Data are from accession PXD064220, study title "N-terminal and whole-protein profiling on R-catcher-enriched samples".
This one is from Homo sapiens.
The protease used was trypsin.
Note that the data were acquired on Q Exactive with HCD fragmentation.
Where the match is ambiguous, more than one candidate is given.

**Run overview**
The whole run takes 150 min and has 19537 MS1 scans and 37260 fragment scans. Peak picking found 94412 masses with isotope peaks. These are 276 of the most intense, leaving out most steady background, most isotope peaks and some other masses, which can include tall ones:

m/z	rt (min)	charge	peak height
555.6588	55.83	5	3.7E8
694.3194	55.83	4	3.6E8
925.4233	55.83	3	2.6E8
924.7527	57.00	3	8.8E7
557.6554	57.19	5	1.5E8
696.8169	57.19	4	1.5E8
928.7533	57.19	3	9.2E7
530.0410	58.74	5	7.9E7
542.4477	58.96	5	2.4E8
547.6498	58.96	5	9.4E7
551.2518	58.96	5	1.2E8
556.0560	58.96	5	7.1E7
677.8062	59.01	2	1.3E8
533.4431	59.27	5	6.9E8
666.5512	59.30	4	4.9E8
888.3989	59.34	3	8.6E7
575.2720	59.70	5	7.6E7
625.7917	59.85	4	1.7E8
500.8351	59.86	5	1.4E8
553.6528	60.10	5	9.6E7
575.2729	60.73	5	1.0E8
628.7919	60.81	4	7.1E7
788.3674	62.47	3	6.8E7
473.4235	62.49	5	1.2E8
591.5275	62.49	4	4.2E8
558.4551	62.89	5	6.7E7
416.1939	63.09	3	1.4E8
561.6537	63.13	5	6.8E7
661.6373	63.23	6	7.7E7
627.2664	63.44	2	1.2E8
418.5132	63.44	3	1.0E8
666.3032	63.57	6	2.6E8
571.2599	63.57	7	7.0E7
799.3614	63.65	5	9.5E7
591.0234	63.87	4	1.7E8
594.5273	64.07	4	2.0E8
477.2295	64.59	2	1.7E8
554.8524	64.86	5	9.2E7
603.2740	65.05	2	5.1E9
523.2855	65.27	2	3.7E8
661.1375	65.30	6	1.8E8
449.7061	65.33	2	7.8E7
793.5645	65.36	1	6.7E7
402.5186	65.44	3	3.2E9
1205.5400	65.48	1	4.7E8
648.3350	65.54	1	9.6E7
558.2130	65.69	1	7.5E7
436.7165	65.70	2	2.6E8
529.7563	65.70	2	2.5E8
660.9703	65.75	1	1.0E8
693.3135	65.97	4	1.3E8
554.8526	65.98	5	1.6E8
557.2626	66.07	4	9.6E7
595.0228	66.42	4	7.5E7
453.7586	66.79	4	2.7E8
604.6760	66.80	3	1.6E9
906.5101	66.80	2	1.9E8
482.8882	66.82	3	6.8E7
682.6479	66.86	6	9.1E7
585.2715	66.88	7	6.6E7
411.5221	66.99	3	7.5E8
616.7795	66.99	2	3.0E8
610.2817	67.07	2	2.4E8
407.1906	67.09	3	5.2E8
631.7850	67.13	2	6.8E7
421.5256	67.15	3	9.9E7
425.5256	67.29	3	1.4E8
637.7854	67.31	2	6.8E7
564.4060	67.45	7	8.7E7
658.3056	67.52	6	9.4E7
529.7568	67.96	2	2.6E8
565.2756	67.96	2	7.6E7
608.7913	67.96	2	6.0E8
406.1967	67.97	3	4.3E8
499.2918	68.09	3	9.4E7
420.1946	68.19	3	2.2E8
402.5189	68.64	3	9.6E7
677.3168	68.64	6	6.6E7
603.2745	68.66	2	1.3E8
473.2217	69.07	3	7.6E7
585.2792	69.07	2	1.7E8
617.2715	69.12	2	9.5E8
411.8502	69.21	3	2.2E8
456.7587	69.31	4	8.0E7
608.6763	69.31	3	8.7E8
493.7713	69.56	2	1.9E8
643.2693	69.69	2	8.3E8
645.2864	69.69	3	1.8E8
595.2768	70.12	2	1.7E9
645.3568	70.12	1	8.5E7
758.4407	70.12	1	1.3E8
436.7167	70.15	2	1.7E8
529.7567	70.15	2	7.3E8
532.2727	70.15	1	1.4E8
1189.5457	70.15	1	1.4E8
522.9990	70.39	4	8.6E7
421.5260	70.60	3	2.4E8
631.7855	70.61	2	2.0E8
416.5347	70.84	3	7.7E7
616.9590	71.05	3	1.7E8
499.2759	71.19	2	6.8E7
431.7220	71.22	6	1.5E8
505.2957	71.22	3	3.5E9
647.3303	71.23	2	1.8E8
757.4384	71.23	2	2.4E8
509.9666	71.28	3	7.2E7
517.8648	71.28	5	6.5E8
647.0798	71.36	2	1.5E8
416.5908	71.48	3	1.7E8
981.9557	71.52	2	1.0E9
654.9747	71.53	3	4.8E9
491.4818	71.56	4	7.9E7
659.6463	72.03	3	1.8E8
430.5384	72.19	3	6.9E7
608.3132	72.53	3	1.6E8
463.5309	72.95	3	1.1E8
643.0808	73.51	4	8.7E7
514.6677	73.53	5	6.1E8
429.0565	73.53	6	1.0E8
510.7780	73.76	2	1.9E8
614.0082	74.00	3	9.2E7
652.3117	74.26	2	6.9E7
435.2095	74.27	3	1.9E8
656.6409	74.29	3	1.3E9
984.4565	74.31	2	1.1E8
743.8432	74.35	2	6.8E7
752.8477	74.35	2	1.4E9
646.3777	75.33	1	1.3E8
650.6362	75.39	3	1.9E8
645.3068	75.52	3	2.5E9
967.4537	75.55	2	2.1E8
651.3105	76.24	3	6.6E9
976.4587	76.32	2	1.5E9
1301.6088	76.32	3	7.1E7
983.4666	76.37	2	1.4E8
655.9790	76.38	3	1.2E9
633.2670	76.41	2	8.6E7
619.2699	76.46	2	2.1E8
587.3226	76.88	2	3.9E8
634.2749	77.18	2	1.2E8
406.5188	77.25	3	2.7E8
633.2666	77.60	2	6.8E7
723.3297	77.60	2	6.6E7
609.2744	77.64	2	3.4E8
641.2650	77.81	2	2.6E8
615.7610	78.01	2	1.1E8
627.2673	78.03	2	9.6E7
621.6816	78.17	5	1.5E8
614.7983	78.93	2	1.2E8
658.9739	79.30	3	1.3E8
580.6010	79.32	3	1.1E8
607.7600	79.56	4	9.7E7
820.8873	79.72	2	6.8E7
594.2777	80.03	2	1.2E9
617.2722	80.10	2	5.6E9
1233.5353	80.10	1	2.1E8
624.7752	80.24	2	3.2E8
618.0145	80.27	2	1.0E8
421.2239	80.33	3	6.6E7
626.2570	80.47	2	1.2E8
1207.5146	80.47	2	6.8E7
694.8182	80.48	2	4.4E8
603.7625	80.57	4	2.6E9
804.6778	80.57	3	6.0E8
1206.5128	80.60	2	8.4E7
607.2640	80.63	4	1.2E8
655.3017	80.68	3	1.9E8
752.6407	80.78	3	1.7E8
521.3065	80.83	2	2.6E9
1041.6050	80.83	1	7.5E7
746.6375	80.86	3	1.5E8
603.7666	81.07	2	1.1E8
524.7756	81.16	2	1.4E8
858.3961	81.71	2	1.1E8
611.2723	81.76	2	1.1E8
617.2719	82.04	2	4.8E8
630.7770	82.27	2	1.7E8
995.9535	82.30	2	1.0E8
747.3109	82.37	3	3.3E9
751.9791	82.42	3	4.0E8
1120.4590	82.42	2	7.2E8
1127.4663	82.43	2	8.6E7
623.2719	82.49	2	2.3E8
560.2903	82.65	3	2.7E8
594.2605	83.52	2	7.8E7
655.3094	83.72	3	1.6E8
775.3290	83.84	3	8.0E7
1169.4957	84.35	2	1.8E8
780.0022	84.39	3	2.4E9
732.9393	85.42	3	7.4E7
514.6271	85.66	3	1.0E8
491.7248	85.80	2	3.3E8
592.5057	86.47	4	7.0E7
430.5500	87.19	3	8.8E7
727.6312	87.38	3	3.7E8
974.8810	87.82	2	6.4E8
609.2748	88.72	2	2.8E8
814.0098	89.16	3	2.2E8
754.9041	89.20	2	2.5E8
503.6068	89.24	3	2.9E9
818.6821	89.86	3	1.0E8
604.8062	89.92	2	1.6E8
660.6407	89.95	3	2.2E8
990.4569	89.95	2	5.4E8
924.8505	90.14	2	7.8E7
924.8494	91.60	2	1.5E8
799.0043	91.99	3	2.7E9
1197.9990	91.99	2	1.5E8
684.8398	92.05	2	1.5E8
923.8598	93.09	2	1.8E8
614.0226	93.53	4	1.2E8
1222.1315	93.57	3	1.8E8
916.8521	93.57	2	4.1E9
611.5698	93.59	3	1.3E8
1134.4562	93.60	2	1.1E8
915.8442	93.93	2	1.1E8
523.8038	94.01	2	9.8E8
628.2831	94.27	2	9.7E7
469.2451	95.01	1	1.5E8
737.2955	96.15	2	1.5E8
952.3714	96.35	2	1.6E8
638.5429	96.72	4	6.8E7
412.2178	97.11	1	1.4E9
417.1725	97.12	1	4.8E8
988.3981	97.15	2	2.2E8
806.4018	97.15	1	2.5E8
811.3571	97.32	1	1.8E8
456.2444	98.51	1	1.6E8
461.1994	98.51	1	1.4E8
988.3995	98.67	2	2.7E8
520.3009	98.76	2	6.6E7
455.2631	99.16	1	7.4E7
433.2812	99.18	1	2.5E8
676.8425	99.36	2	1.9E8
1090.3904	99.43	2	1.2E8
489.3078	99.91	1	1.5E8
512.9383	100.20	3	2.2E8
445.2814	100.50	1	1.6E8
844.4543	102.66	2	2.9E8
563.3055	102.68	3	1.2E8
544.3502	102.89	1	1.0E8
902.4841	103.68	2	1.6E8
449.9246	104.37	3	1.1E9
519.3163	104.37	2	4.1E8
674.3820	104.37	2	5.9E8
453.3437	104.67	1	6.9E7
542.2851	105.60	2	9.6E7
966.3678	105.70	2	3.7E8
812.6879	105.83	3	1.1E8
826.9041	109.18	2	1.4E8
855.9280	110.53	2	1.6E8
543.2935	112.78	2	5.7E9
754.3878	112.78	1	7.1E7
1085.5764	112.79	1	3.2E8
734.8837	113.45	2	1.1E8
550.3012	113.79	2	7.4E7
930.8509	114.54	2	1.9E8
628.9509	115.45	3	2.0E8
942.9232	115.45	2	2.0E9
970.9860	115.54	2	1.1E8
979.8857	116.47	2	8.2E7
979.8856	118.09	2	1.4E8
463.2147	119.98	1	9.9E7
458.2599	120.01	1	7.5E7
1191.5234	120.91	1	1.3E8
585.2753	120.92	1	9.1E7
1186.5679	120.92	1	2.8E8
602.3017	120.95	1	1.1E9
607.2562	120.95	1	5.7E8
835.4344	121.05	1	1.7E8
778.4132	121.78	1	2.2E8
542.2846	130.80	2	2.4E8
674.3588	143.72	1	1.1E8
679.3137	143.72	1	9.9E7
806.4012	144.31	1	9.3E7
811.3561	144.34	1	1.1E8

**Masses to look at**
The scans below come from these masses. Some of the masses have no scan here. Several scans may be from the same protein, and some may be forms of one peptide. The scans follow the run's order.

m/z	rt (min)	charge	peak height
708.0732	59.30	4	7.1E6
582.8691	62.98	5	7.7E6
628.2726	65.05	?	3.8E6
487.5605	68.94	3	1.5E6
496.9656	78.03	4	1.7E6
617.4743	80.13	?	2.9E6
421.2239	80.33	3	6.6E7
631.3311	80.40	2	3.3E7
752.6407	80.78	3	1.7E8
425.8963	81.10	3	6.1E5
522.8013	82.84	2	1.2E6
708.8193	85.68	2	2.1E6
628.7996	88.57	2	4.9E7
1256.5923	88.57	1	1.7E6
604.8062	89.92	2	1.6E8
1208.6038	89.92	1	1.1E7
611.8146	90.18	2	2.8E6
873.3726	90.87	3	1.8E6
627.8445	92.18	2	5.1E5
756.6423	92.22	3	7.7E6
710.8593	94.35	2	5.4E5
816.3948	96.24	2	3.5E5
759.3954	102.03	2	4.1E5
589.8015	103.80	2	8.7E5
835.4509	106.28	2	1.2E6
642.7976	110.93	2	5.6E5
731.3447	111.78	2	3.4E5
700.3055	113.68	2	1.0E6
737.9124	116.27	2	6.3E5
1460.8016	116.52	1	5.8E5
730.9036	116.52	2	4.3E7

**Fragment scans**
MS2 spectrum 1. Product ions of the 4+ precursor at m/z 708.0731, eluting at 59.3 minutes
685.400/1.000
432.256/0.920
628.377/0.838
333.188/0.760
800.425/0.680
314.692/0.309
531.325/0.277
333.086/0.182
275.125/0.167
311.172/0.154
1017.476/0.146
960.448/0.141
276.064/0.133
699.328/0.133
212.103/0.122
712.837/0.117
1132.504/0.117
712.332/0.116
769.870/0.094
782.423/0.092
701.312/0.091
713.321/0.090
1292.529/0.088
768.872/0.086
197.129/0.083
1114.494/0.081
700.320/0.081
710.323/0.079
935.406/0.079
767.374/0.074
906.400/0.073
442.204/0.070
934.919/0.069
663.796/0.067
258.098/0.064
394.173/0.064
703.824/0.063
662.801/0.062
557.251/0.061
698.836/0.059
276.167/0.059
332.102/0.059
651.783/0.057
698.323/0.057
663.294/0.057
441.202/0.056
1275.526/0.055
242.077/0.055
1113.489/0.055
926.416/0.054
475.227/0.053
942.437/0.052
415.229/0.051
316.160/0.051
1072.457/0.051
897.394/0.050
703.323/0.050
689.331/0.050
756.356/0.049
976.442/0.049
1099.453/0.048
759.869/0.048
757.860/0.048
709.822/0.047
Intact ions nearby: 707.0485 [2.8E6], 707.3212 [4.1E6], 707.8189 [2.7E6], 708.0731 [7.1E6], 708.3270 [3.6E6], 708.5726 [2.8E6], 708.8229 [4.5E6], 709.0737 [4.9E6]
Peptide: unknown

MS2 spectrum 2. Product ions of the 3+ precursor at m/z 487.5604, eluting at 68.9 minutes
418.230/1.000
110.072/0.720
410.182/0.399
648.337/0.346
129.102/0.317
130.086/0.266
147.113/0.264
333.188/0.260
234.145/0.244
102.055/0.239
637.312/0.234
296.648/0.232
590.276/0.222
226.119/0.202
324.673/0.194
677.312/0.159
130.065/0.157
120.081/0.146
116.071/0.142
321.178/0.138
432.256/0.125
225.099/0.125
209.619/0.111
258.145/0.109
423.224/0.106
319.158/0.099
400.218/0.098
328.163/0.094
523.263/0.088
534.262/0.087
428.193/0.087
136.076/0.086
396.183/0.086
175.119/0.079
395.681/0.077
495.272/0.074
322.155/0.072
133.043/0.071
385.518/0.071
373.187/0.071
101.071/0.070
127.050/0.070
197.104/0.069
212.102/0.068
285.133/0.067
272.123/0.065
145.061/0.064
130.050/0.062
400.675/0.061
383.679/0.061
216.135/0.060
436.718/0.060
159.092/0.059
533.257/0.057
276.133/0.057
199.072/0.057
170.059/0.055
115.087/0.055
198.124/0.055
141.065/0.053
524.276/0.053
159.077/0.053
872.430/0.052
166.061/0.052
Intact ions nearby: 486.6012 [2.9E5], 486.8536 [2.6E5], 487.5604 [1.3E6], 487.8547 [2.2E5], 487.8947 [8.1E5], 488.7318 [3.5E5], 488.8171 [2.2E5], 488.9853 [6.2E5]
Peptide: E(+14.02)FHLNESGDPSSK 85%
From: Protein SET (SET, Q01105) (or a close relative)
Assigned peaks:
m/z 102.055: Imm-E
m/z 110.072: Imm-H
m/z 116.071: a1
m/z 120.081: Imm-F
m/z 127.050: int SG-H2O
m/z 129.102: y1-H2O
m/z 130.086: y1-NH3
m/z 145.061: int SG
m/z 147.113: y1
m/z 209.619: y4++
m/z 216.135: y2-H2O
m/z 234.145: y2
m/z 272.123: int PSS
m/z 285.133: int FH
m/z 319.158: b5-H2O++
m/z 321.178: y3
m/z 328.163: b5++
m/z 383.679: b6-H2O++
m/z 400.218: y4-H2O
m/z 410.182: b3-H2O
m/z 418.230: y4
m/z 428.193: b3
m/z 523.263: b4-H2O
m/z 533.257: y5
m/z 590.276: y6
m/z 637.312: b5-H2O
m/z 677.312: y7

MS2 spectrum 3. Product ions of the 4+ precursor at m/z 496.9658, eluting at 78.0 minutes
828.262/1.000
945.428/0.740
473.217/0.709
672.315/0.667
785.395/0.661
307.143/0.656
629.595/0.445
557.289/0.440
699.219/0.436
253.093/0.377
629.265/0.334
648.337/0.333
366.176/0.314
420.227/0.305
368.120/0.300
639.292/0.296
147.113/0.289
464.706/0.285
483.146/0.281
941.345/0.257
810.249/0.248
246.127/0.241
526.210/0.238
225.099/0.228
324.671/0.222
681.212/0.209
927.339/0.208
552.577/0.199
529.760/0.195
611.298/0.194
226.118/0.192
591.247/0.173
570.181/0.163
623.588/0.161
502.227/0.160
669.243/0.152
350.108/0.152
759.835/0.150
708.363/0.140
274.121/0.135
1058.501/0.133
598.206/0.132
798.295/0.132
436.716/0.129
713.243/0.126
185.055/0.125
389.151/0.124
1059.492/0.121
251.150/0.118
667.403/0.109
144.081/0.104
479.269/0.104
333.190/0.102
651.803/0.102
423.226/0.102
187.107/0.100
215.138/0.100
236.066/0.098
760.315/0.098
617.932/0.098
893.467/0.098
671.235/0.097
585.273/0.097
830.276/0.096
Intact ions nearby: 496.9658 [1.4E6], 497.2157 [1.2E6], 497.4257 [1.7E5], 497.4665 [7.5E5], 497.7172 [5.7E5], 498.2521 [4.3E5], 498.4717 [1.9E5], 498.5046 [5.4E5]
Peptide: VDDHDSEEIC(+57.02)LDHLC(+57.02)K 99%
From: Zinc finger CCCH-type antiviral protein 1 (ZC3HAV1, Q7Z2W4)
Assigned peaks:
m/z 147.113: y1
m/z 187.107: a2
m/z 225.099: int DH-CO
m/z 246.127: int IC(+57.02)-CO
m/z 251.150: int HL
m/z 253.093: int DH
m/z 274.121: int IC(+57.02)
m/z 307.143: y2
m/z 366.176: int LDH
m/z 368.120: int DDH
m/z 389.151: int C(+57.02)LD
m/z 420.227: y3
m/z 464.706: y7-NH3++
m/z 473.217: y7++
m/z 483.146: int DDHD
m/z 526.210: int C(+57.02)LDH
m/z 529.760: y8++
m/z 552.577: y13+++
m/z 557.289: y4
m/z 585.273: y9-H2O++
m/z 629.265: y15+++
m/z 629.595: y15+++ isotope
m/z 669.243: b6
m/z 672.315: y5
m/z 759.835: y12++
m/z 785.395: y6
m/z 798.295: b7
m/z 927.339: b8
m/z 945.428: y7
m/z 1058.501: y8

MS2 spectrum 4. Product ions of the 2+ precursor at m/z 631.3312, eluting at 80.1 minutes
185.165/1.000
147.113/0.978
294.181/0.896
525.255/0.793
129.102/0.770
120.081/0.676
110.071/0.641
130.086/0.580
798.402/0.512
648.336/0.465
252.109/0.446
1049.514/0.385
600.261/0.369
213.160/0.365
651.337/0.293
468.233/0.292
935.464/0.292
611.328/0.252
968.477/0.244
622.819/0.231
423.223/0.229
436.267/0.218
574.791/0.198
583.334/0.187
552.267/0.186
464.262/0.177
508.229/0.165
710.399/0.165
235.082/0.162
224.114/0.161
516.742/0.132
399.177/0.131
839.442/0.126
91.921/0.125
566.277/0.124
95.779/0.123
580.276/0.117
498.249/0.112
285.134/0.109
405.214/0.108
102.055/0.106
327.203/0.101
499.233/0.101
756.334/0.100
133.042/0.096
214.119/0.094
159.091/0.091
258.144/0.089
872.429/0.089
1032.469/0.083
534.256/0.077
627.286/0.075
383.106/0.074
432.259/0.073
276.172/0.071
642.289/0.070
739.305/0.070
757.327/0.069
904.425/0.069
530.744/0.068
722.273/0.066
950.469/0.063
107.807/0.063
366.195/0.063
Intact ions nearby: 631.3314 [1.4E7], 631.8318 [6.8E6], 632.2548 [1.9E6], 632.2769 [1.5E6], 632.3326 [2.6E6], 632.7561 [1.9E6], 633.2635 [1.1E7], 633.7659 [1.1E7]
Peptide: LVNHFVEEFK 99%
From: Heat shock 70 kDa protein 1A (HSPA1A, P0DMV8)
Assigned peaks:
m/z 102.055: Imm-E
m/z 110.071: Imm-H
m/z 120.081: Imm-F
m/z 129.102: y1-H2O
m/z 130.086: y1-NH3
m/z 147.113: y1
m/z 185.165: a2
m/z 213.160: b2
m/z 214.119: int VN
m/z 224.114: int NH-CO
m/z 252.109: int NH
m/z 276.172: y2-H2O
m/z 285.134: int HF
m/z 294.181: y2
m/z 327.203: b3
m/z 399.177: int NHF
m/z 405.214: y3-H2O
m/z 423.223: y3
m/z 436.267: a4
m/z 464.262: b4
m/z 468.233: y7++
m/z 498.249: int VNHF
m/z 516.742: y8-NH3++
m/z 525.255: y8++
m/z 534.256: y4-H2O
m/z 552.267: y4
m/z 566.277: y9-NH3++
m/z 574.791: y9++
m/z 583.334: a5
m/z 611.328: b5
m/z 622.819: p-NH3++
m/z 651.337: y5
m/z 710.399: b6
m/z 798.402: y6
m/z 839.442: b7
m/z 935.464: y7
m/z 950.469: b8-H2O
m/z 968.477: b8
m/z 1049.514: y8

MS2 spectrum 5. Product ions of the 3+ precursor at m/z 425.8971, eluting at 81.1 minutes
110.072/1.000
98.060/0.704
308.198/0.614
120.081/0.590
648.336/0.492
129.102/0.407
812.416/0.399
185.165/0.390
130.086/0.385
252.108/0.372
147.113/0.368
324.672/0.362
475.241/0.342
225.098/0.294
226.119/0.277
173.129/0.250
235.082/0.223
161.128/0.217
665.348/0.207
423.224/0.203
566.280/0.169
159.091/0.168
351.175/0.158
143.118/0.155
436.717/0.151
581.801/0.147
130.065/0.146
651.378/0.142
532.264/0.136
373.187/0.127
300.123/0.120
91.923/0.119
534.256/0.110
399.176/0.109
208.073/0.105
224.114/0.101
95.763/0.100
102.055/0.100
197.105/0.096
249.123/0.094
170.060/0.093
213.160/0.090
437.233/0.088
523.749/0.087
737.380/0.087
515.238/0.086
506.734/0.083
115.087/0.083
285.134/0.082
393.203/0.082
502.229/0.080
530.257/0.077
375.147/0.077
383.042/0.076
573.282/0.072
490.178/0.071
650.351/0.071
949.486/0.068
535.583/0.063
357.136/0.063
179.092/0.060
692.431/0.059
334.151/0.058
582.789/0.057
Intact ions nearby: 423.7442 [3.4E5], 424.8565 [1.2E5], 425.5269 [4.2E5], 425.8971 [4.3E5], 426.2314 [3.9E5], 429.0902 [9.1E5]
Against scan 4, the neutral mass is about 14.02 Da heavier. Recurring here: that scan's b2, y1 and y3. Shifted by that mass, divided by the ion's charge: scan 4's y4 to 566.280, y5 to 665.348, y6 to 812.416, y7 to 949.486, y7++ to 475.241.
Peptide: LVNHFVE(+14.02)EFK 70% / LVNHFVEE(+14.02)FK 10%
From: Heat shock 70 kDa protein 1A (HSPA1A, P0DMV8), if the peptide is right
Assigned peaks, taking the likeliest candidate:
m/z 102.055: Imm-E
m/z 110.072: Imm-H
m/z 120.081: Imm-F
m/z 129.102: y1-H2O
m/z 130.086: y1-NH3
m/z 147.113: y1
m/z 185.165: a2
m/z 213.160: b2
m/z 224.114: int NH-CO
m/z 252.108: int NH
m/z 285.134: int HF
m/z 351.175: int VNH
m/z 399.176: int NHF
m/z 423.224: y3
m/z 475.241: y7++
m/z 523.749: y8-NH3++
m/z 532.264: y8++
m/z 566.280: y4
m/z 573.282: y9-NH3++
m/z 581.801: y9++
m/z 665.348: y5
m/z 812.416: y6
m/z 949.486: y7

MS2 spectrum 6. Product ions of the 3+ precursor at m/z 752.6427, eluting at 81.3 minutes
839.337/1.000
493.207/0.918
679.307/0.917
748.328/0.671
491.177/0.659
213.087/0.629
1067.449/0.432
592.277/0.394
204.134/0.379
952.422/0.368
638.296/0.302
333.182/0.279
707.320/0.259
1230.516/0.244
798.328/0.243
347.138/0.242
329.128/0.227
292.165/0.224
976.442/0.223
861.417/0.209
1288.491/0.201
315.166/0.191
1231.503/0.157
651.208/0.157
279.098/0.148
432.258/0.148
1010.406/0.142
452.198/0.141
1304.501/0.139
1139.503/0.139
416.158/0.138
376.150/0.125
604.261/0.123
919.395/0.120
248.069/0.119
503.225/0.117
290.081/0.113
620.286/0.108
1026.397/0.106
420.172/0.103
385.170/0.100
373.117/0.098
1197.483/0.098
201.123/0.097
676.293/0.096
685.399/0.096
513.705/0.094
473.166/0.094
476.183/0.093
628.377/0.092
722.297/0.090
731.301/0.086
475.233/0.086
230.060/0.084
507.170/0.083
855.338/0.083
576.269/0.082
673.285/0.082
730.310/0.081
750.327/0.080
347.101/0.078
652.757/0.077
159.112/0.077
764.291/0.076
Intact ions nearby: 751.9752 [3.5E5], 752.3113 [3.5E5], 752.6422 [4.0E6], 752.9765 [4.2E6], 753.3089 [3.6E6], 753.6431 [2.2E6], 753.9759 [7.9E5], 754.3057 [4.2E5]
Peptide: HVSVC(+57.02)RN(+0.98)C(+57.02)EC(+57.02)LSC(+57.02)IDC(+57.02)GK with an M+1 precursor 25%
From: Cell growth-regulating nucleolar protein (LYAR, Q9NX58), if the peptide is right
Assigned peaks:
m/z 204.134: y2
m/z 347.138: y3-NH3
m/z 420.172: y7++
m/z 592.277: y5
m/z 839.337: y7
m/z 952.422: y8
m/z 1026.397: b16++

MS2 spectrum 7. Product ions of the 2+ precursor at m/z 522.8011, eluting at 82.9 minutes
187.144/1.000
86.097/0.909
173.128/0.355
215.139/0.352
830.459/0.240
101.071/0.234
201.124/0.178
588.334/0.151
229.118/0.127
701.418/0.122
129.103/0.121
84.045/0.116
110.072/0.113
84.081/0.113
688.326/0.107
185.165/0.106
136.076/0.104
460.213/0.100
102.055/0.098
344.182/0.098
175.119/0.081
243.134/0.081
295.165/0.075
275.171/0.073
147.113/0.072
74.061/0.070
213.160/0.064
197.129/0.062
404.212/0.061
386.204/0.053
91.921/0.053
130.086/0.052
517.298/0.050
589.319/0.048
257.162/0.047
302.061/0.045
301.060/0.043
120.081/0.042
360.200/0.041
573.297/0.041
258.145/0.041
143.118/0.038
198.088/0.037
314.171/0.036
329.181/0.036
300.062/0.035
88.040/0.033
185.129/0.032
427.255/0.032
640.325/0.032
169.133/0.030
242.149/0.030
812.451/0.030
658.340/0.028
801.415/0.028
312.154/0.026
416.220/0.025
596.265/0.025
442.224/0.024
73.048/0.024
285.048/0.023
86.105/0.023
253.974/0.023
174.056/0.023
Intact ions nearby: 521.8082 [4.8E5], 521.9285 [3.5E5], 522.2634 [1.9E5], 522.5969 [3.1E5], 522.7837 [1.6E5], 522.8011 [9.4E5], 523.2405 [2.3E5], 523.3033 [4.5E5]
Peptide: TLEIALEQK 99%
From: ELKS/Rab6-interacting/CAST family member 1 (ERC1, Q8IUD2)
Assigned peaks:
m/z 74.061: a1
m/z 84.045: Imm-E-H2O
m/z 84.081: Imm-K-NH3
m/z 86.097: Imm-L/I
m/z 101.071: Imm-Q
m/z 102.055: Imm-E
m/z 129.103: y1-H2O
m/z 130.086: y1-NH3
m/z 147.113: y1
m/z 185.129: int IA
m/z 187.144: a2
m/z 197.129: b2-H2O
m/z 215.139: b2
m/z 243.134: int LE
m/z 257.162: y2-H2O
m/z 258.145: y2-NH3
m/z 275.171: y2
m/z 314.171: int EIA
m/z 344.182: b3
m/z 386.204: y3-H2O
m/z 404.212: y3
m/z 427.255: int LEIA
m/z 517.298: y4
m/z 588.334: y5
m/z 701.418: y6
m/z 812.451: y7-H2O
m/z 830.459: y7

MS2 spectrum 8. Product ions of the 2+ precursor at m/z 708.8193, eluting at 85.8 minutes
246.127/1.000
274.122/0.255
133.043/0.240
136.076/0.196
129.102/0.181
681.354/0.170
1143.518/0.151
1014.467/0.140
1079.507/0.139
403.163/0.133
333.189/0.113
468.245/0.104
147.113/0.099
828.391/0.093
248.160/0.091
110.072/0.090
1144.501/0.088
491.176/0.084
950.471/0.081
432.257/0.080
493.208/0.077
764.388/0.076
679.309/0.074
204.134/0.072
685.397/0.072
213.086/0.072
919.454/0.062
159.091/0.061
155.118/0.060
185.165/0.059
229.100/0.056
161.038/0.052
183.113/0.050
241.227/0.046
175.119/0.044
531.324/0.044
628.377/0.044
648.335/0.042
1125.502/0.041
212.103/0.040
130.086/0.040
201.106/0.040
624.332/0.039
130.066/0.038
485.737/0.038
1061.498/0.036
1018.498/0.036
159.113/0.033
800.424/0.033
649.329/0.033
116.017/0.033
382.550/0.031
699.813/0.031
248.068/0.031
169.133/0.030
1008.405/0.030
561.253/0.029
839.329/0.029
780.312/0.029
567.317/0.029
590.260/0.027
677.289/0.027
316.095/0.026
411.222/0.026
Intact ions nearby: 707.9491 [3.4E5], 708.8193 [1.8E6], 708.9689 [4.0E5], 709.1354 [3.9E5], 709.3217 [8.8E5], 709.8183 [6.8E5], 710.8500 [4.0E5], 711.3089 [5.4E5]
Peptide: C(+57.02)IEWM(+15.99)GGVGYTK 99%
From: Short/branched chain specific acyl-CoA dehydrogenase, mitochondrial (ACADSB, P45954)
Assigned peaks:
m/z 129.102: y1-H2O
m/z 130.086: y1-NH3
m/z 133.043: a1
m/z 136.076: Imm-Y
m/z 147.113: y1
m/z 159.091: Imm-W
m/z 246.127: a2
m/z 248.160: y2
m/z 274.122: b2
m/z 403.163: b3
m/z 411.222: y3
m/z 468.245: y4
m/z 567.317: y5
m/z 624.332: y6
m/z 681.354: y7
m/z 699.813: p-H2O++
m/z 764.388: y8-CH4SO
m/z 828.391: y8
m/z 950.471: y9-CH4SO
m/z 1014.467: y9
m/z 1079.507: y10-CH4SO
m/z 1125.502: y10-H2O
m/z 1143.518: y10

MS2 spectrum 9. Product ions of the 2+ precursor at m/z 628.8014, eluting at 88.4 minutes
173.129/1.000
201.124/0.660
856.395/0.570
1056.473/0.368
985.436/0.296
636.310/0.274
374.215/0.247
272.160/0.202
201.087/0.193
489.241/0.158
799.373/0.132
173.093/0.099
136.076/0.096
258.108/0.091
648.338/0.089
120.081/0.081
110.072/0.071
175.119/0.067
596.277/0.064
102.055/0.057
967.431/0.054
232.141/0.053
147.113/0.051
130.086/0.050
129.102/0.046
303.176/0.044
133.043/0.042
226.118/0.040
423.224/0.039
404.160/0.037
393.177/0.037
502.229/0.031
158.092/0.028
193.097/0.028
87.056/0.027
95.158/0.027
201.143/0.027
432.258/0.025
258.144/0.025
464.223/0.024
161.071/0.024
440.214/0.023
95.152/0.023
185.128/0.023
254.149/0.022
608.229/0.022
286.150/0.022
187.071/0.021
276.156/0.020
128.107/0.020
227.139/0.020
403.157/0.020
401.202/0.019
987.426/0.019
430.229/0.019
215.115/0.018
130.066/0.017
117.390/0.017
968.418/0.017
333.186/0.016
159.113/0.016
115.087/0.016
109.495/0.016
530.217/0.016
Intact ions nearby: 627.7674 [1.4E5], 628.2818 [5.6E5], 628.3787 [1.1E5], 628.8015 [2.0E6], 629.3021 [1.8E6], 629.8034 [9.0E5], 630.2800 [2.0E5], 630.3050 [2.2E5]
Peptide: SLAEGYFDAAGR 99%
From: Glutathione S-transferase LANCL1 (LANCL1, O43813)
Assigned peaks:
m/z 102.055: Imm-E
m/z 120.081: Imm-F
m/z 136.076: Imm-Y
m/z 158.092: y1-NH3
m/z 173.093: int AE-CO
m/z 173.129: a2
m/z 175.119: y1
m/z 185.128: int LA
m/z 187.071: int EG
m/z 201.087: int AE
m/z 201.124: b2
m/z 215.115: y2-NH3
m/z 232.141: y2
m/z 254.149: b3-H2O
m/z 258.108: int AEG
m/z 272.160: b3
m/z 286.150: y3-NH3
m/z 303.176: y3
m/z 374.215: y4
m/z 401.202: b4
m/z 440.214: b5-H2O
m/z 489.241: y5
m/z 636.310: y6
m/z 799.373: y7
m/z 856.395: y8
m/z 967.431: y9-H2O
m/z 968.418: y9-NH3
m/z 985.436: y9
m/z 1056.473: y10

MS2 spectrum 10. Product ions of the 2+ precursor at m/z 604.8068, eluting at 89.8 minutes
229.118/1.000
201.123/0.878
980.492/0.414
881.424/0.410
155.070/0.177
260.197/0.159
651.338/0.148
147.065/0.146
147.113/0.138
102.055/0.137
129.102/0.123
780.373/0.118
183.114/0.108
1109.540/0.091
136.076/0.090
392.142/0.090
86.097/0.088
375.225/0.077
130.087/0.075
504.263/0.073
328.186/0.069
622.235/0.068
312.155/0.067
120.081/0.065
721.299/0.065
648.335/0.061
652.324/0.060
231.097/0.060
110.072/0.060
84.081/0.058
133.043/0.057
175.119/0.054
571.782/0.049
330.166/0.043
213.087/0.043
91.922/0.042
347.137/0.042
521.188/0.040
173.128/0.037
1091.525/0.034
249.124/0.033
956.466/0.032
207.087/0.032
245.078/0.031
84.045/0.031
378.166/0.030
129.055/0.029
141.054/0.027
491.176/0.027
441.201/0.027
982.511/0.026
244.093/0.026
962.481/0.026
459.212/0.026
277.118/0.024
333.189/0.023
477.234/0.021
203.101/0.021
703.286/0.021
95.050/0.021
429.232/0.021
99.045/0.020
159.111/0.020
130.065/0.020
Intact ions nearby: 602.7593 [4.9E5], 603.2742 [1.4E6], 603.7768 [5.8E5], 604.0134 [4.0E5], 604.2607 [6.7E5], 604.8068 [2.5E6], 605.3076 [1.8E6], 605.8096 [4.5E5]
Peptide: VEVTEFEDIK 99%
From: Protein SET (SET, Q01105) (or a close relative)
Assigned peaks:
m/z 84.045: Imm-E-H2O
m/z 84.081: Imm-K-NH3
m/z 86.097: Imm-L/I
m/z 102.055: Imm-E
m/z 120.081: Imm-F
m/z 129.102: y1-H2O
m/z 130.087: y1-NH3
m/z 147.113: y1
m/z 201.123: a2
m/z 203.101: int TE-CO
m/z 213.087: int TE-H2O
m/z 229.118: b2
m/z 231.097: int TE
m/z 245.078: int ED
m/z 249.124: int EF-CO
m/z 260.197: y2
m/z 277.118: int EF
m/z 312.155: int EVT-H2O
m/z 328.186: b3
m/z 330.166: int EVT
m/z 375.225: y3
m/z 378.166: int TEF
m/z 392.142: int FED
m/z 429.232: b4
m/z 459.212: int EVTE
m/z 477.234: int VTEF
m/z 504.263: y4
m/z 521.188: int EFED
m/z 651.338: y5
m/z 780.373: y6
m/z 881.424: y7
m/z 962.481: y8-H2O
m/z 980.492: y8
m/z 1091.525: y9-H2O
m/z 1109.540: y9

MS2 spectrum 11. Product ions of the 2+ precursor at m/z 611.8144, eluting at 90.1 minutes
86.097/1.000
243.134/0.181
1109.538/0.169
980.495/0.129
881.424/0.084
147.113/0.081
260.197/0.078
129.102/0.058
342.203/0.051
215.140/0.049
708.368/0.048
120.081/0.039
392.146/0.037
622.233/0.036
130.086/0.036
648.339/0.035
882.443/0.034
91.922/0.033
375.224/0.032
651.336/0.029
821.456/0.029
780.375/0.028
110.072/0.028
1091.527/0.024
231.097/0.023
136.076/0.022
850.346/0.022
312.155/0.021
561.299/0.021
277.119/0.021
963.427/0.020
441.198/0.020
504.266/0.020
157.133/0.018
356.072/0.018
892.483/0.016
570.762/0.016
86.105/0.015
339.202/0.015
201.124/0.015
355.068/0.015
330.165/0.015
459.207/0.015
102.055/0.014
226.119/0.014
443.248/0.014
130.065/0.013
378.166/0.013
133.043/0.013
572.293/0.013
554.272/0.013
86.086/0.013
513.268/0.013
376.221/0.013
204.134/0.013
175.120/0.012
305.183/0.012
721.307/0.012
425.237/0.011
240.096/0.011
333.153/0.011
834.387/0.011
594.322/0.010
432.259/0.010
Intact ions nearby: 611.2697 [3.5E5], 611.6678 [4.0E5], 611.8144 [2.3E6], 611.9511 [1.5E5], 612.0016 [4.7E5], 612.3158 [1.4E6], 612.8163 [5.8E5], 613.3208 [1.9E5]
Peptide: VE(+14.02)VTEFEDIK 25%
From: Protein SET (SET, Q01105) (or a close relative), if the peptide is right
Assigned peaks:
m/z 86.097: Imm-L/I
m/z 102.055: Imm-E
m/z 120.081: Imm-F
m/z 129.102: y1-H2O
m/z 130.086: y1-NH3
m/z 147.113: y1
m/z 201.124: int VT
m/z 215.140: a2
m/z 231.097: int TE
m/z 243.134: b2
m/z 260.197: y2
m/z 277.119: int EF
m/z 312.155: int VTE-H2O
m/z 330.165: int VTE
m/z 342.203: b3
m/z 375.224: y3
m/z 378.166: int TEF
m/z 392.146: int FED
m/z 425.237: b4-H2O
m/z 443.248: b4
m/z 504.266: y4
m/z 572.293: b5
m/z 651.336: y5
m/z 780.375: y6
m/z 881.424: y7
m/z 963.427: b8
m/z 980.495: y8

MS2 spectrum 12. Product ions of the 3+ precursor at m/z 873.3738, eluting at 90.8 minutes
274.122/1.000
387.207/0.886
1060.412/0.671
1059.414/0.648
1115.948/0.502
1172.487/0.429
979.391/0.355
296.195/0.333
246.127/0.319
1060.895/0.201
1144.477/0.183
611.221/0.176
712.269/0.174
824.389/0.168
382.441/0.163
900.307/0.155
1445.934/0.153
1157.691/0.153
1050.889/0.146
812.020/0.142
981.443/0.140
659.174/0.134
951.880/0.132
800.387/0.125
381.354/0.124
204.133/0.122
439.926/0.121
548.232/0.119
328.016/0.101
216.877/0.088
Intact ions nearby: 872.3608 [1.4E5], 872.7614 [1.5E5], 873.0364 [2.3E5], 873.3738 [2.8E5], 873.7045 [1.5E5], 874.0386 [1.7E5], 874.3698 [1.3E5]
Peptide: IC(+57.02)LIC(+57.02)GDEASGC(+57.02)HYGVLTC(+57.02)GSC(+57.02)K with an M+1 precursor 90%
From: Progesterone receptor (PGR, P06401)
Assigned peaks:
m/z 246.127: a2
m/z 274.122: b2
m/z 387.207: b3
m/z 611.221: y5
m/z 712.269: y6
m/z 979.391: y18++
m/z 981.443: y9
m/z 1050.889: y19-NH3++
m/z 1059.414: y19++
m/z 1115.948: y20++
m/z 1172.487: y21++

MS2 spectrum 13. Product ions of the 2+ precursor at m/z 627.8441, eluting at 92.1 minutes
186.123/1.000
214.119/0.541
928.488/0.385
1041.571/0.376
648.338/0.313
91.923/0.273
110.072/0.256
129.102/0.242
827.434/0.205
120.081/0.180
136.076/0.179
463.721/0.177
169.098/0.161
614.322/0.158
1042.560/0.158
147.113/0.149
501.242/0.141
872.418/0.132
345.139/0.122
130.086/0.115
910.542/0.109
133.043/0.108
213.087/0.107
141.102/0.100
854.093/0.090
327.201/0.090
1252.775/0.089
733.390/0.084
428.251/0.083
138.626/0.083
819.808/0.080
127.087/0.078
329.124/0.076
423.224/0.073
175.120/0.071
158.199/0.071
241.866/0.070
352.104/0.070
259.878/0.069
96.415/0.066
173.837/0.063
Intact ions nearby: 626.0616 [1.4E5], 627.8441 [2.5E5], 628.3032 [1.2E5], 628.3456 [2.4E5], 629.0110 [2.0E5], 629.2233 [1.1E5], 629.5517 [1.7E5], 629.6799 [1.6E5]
Peptide: NVLTNVLRPDN 99%
From: Partitioning defective 6 homolog beta (PARD6B, Q9BYG5)
Assigned peaks:
m/z 186.123: a2
m/z 213.087: int PD
m/z 214.119: b2
m/z 327.201: b3
m/z 345.139: y3
m/z 428.251: b4
m/z 501.242: y4
m/z 614.322: y5
m/z 827.434: y7
m/z 910.542: b8
m/z 928.488: y8
m/z 1041.571: y9

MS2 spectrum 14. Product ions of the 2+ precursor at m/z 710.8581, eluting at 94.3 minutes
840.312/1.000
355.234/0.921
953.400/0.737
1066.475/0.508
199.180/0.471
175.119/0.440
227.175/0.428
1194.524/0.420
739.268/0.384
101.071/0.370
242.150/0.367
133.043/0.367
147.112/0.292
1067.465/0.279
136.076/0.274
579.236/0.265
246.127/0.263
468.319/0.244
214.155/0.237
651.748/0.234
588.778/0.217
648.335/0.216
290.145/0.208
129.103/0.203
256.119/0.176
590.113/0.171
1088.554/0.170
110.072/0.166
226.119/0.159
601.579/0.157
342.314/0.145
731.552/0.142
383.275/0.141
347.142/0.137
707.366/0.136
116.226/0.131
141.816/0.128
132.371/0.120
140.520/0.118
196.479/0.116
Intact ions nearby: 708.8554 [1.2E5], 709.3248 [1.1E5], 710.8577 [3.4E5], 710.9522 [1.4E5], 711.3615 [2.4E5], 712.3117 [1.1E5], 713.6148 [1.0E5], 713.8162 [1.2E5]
Peptide: LLQLLTC(+57.02)SSDDR 99%
From: Nuclear receptor coactivator 3 (NCOA3, Q9Y6Q9)
Assigned peaks:
m/z 101.071: Imm-Q
m/z 133.043: Imm-C(cam)
m/z 175.119: y1
m/z 199.180: a2
m/z 214.155: int LQ-CO
m/z 227.175: b2
m/z 242.150: int LQ
m/z 290.145: y2
m/z 355.234: b3
m/z 468.319: b4
m/z 579.236: y5
m/z 588.778: y10-H2O++
m/z 739.268: y6
m/z 840.312: y7
m/z 953.400: y8
m/z 1066.475: y9
m/z 1194.524: y10

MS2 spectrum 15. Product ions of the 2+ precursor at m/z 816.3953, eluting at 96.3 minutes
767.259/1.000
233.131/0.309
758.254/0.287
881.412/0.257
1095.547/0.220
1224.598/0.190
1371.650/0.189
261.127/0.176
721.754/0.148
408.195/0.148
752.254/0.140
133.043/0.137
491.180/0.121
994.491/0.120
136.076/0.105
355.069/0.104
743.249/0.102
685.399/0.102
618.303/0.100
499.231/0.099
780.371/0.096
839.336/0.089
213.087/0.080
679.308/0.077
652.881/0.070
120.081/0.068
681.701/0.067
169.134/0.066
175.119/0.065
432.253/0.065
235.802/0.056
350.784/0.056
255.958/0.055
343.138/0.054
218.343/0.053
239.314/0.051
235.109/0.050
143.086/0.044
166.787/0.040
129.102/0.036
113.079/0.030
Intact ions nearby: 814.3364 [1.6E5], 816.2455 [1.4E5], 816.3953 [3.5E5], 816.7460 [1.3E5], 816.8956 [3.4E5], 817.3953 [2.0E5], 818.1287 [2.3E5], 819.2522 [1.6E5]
Peptide: M(+15.99)LFETLTC(+57.02)SSGTLR 99%
From: NACHT, LRR and PYD domains-containing protein 2 (NLRP2, Q9NX02)
Assigned peaks:
m/z 120.081: Imm-F
m/z 133.043: Imm-C(cam)
m/z 175.119: y1
m/z 233.131: a2
m/z 261.127: b2
m/z 408.195: b3
m/z 780.371: y7
m/z 881.412: y8
m/z 994.491: y9
m/z 1095.547: y10
m/z 1224.598: y11
m/z 1371.650: y12

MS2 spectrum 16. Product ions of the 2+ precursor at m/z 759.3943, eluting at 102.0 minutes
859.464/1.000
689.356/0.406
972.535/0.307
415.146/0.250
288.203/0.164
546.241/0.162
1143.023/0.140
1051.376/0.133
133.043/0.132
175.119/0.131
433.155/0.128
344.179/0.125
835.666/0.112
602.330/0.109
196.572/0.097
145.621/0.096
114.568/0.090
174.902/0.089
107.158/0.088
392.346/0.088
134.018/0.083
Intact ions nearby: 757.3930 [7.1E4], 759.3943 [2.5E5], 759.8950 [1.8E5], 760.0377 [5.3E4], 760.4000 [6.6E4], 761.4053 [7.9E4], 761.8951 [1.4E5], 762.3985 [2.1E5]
Peptide: SDTELLGLSAQDLR 99%
From: Lysine-specific demethylase 5C (KDM5C, P41229)
Assigned peaks:
m/z 175.119: y1
m/z 288.203: y2
m/z 344.179: int TEL
m/z 415.146: b4-H2O
m/z 433.155: b4
m/z 546.241: b5
m/z 602.330: y5
m/z 689.356: y6
m/z 859.464: y8
m/z 972.535: y9

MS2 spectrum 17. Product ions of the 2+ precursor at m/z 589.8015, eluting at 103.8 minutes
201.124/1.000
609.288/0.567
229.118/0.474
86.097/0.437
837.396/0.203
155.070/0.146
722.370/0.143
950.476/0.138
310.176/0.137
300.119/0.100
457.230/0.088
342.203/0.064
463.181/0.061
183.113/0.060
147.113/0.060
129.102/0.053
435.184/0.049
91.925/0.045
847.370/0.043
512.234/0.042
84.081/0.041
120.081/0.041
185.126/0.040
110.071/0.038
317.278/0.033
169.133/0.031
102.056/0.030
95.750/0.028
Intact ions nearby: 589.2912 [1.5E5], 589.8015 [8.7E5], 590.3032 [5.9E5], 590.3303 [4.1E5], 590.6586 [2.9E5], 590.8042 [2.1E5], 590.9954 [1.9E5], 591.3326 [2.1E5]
Peptide: LDLDLTQFVD 60%
From: Protein diaphanous homolog 3 (DIAPH3, Q9NSV4), if the peptide is right
Assigned peaks:
m/z 86.097: Imm-L/I
m/z 120.081: Imm-F
m/z 201.124: a2
m/z 229.118: b2
m/z 342.203: b3
m/z 457.230: b4
m/z 609.288: y5
m/z 722.370: y6
m/z 837.396: y7
m/z 950.476: y8

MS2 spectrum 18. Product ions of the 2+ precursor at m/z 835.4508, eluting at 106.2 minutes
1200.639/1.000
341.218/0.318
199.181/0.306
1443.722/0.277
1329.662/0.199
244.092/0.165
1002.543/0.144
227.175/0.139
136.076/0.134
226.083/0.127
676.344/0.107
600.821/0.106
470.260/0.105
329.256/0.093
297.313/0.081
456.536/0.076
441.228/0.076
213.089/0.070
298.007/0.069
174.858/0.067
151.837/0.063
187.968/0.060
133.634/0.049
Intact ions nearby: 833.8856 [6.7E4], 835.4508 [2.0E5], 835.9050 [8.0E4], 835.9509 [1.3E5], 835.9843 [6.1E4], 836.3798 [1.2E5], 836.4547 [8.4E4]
Peptide: IINEPTAAAIAYGLD(-18.01)R 35%
From: Heat shock 70 kDa protein 1A (HSPA1A, P0DMV8) (or a close relative), if the peptide is right
Assigned peaks:
m/z 136.076: Imm-Y
m/z 199.181: a2
m/z 226.083: int NE-H2O
m/z 227.175: b2
m/z 244.092: int NE
m/z 341.218: b3
m/z 470.260: b4
m/z 600.821: y12++
m/z 676.344: y6
m/z 1002.543: y10
m/z 1200.639: y12
m/z 1443.722: y14

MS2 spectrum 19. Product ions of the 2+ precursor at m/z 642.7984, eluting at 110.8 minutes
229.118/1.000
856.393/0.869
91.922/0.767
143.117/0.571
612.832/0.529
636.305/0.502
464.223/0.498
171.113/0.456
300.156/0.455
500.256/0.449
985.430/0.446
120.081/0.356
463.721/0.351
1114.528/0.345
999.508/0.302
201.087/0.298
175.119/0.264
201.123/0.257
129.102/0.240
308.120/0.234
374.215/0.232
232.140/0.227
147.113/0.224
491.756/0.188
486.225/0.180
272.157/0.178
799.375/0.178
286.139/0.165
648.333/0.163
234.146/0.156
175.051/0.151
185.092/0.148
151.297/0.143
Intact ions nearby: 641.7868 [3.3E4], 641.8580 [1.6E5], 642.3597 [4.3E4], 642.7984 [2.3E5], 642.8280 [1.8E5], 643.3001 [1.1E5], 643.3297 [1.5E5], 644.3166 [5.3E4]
Relative to scan 9, the neutral mass is about 27.99 Da heavier. Recurring here: that scan's y1, y2, y4, y6, y7, y8 and y9. Shifted by that mass: that scan's b2 to 229.118, b3 to 300.156.
Peptide: (+27.99)-SLAEGYFDAAGR 75% / S(+27.99)LAEGYFDAAGR 10%
From: Glutathione S-transferase LANCL1 (LANCL1, O43813)
Assigned peaks, taking the likeliest candidate:
m/z 120.081: Imm-F
m/z 175.119: y1
m/z 201.087: int AE
m/z 201.123: a2
m/z 229.118: b2
m/z 232.140: y2
m/z 272.157: a3
m/z 300.156: b3
m/z 374.215: y4
m/z 486.225: b5
m/z 636.305: y6
m/z 799.375: y7
m/z 856.393: y8
m/z 985.430: y9

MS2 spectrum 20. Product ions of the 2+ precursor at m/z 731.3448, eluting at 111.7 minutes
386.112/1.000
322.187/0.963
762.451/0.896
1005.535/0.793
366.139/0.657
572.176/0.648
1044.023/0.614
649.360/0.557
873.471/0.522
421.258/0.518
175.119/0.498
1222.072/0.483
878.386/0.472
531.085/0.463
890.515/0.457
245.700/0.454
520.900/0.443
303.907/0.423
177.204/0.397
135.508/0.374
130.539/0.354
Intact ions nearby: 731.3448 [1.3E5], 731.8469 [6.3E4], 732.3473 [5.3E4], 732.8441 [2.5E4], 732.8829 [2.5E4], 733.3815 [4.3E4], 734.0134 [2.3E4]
Peptide: (-17.03)-QNC(+57.02)ADQIEVVFR 99%
From: Large ribosomal subunit protein mL65 (MRPS30, Q9NP92)
Assigned peaks:
m/z 175.119: y1
m/z 322.187: y2
m/z 386.112: b3
m/z 421.258: y3
m/z 572.176: b5
m/z 649.360: y5
m/z 762.451: y6
m/z 890.515: y7
m/z 1005.535: y8

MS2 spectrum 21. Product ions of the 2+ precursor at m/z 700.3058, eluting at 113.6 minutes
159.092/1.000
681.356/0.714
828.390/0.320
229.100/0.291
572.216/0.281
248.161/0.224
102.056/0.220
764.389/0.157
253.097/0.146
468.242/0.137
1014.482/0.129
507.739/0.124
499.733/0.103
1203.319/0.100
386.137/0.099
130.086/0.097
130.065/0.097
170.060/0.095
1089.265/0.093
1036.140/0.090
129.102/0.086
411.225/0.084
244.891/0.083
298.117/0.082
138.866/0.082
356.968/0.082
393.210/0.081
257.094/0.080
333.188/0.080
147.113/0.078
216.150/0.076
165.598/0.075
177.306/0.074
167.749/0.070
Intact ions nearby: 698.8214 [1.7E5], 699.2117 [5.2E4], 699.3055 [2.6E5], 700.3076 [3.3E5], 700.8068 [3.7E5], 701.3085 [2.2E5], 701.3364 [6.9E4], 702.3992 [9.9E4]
Compared with scan 8, the neutral mass is about 17.03 Da lighter. Recurring here: scan 8's y1, y2, y3, y4, y7 and y8. Shifted by that mass: scan 8's b2 to 257.094, b3 to 386.137.
Peptide: C(+39.99)IEWM(+15.99)GGVGYTK 75%
From: Short/branched chain specific acyl-CoA dehydrogenase, mitochondrial (ACADSB, P45954), if the peptide is right
Assigned peaks:
m/z 102.056: Imm-E
m/z 129.102: y1-H2O
m/z 130.086: y1-NH3
m/z 147.113: y1
m/z 159.092: Imm-W
m/z 229.100: a2
m/z 248.161: y2
m/z 257.094: b2
m/z 386.137: b3
m/z 393.210: y3-H2O
m/z 411.225: y3
m/z 468.242: y4
m/z 507.739: y9++
m/z 572.216: b4
m/z 681.356: y7
m/z 764.389: y8-CH4SO
m/z 828.390: y8

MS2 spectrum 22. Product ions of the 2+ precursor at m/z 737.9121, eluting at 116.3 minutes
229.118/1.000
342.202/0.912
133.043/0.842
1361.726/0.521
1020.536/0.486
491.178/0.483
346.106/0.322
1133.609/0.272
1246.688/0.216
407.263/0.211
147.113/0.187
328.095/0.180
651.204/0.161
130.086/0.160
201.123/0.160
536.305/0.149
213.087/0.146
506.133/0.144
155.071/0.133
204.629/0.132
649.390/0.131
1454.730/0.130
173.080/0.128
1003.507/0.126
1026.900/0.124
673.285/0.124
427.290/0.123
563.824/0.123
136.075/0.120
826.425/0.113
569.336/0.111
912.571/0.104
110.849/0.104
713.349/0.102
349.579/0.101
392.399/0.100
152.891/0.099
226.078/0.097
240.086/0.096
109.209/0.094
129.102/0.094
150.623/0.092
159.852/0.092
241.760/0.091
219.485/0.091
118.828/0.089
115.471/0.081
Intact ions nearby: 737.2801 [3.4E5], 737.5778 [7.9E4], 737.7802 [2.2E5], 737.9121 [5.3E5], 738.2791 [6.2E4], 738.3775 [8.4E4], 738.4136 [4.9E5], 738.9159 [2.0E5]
Peptide: no confident match

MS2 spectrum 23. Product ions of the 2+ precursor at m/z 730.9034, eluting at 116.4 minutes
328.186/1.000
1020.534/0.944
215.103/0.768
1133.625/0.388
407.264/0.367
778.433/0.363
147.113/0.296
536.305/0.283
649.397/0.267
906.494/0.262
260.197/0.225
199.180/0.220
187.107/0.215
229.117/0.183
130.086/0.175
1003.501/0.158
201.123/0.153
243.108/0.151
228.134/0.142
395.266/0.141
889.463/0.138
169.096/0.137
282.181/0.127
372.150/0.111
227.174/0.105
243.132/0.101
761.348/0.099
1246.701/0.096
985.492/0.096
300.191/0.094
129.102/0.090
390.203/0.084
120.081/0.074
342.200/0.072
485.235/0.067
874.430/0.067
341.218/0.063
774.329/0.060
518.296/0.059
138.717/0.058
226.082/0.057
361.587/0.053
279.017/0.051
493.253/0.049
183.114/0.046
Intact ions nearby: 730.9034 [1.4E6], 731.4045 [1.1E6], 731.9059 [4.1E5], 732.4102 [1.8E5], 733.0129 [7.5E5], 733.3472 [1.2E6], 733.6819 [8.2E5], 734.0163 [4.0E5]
Peptide: VDLLNQEIEFLK 99%
From: Keratin, type II cytoskeletal 2 epidermal (KRT2, P35908) (or a close relative), a common contaminant
Assigned peaks:
m/z 120.081: Imm-F
m/z 129.102: y1-H2O
m/z 130.086: y1-NH3
m/z 147.113: y1
m/z 187.107: a2
m/z 199.180: int LL-CO
m/z 201.123: int DL-CO
m/z 215.103: b2
m/z 227.174: int LL
m/z 228.134: int LN
m/z 229.117: int DL
m/z 243.108: int NQ
m/z 243.132: int EI
m/z 260.197: y2
m/z 300.191: a3
m/z 328.186: b3
m/z 341.218: int LLN
m/z 342.200: int DLL
m/z 372.150: int NQE
m/z 390.203: int IEF
m/z 407.264: y3
m/z 485.235: int LNQE
m/z 518.296: y4-H2O
m/z 536.305: y4
m/z 649.397: y5
m/z 778.433: y6
m/z 889.463: y7-NH3
m/z 906.494: y7
m/z 1003.501: y8-NH3
m/z 1020.534: y8
m/z 1133.625: y9
m/z 1246.701: y10

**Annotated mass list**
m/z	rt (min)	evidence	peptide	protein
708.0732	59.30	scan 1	unknown	-
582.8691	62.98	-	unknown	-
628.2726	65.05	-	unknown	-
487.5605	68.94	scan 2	E(+14.02)FHLNESGDPSSK	SET (or a close relative)
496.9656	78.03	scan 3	VDDHDSEEIC(+57.02)LDHLC(+57.02)K	ZC3HAV1
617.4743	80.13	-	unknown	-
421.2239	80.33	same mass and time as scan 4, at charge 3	LVNHFVEEFK	HSPA1A
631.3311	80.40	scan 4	LVNHFVEEFK	HSPA1A
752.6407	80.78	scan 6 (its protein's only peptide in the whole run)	HVSVC(+57.02)RN(+0.98)C(+57.02)EC(+57.02)LSC(+57.02)IDC(+57.02)GK with an M+1 precursor (only a guess)	LYAR, if the peptide is right (rests on one peptide)
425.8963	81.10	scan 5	LVNHFVE(+14.02)EFK (uncertain)	HSPA1A, if the peptide is right
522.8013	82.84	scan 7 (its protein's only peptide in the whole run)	TLEIALEQK	ERC1 (rests on one peptide)
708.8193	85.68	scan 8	C(+57.02)IEWM(+15.99)GGVGYTK	ACADSB
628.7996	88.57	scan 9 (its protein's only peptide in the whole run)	SLAEGYFDAAGR	LANCL1 (rests on one peptide)
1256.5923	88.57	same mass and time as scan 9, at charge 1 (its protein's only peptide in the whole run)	SLAEGYFDAAGR	LANCL1 (rests on one peptide)
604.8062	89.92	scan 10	VEVTEFEDIK	SET (or a close relative)
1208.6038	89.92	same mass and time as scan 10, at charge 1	VEVTEFEDIK	SET (or a close relative)
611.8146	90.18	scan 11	VE(+14.02)VTEFEDIK (only a guess)	SET (or a close relative), if the peptide is right
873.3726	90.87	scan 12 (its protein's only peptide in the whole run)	IC(+57.02)LIC(+57.02)GDEASGC(+57.02)HYGVLTC(+57.02)GSC(+57.02)K with an M+1 precursor	PGR (rests on one peptide)
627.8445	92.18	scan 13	NVLTNVLRPDN	PARD6B
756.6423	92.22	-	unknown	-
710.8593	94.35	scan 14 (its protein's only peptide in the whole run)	LLQLLTC(+57.02)SSDDR	NCOA3 (rests on one peptide)
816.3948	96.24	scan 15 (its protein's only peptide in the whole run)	M(+15.99)LFETLTC(+57.02)SSGTLR	NLRP2 (rests on one peptide)
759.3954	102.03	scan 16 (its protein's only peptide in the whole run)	SDTELLGLSAQDLR	KDM5C (rests on one peptide)
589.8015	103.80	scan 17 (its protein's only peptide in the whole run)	LDLDLTQFVD (uncertain)	DIAPH3, if the peptide is right (rests on one peptide)
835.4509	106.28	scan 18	IINEPTAAAIAYGLD(-18.01)R (only a guess)	HSPA1A (or a close relative), if the peptide is right
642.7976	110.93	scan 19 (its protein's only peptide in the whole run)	(+27.99)-SLAEGYFDAAGR (site uncertain)	LANCL1 (rests on one peptide)
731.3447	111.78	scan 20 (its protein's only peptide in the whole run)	(-17.03)-QNC(+57.02)ADQIEVVFR	MRPS30 (rests on one peptide)
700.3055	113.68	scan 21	C(+39.99)IEWM(+15.99)GGVGYTK (uncertain)	ACADSB, if the peptide is right
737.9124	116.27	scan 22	unknown	-
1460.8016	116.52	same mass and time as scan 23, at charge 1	VDLLNQEIEFLK	KRT2 (or a close relative), a contaminant
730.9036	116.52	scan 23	VDLLNQEIEFLK	KRT2 (or a close relative), a contaminant

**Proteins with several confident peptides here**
- Scans 2 and 10: 2 peptides of Protein SET (SET, Q01105). These scans cover residues 123-132 and 155-167 of its 290 residues. Each could also come from a close relative. Scan 11 may belong here too.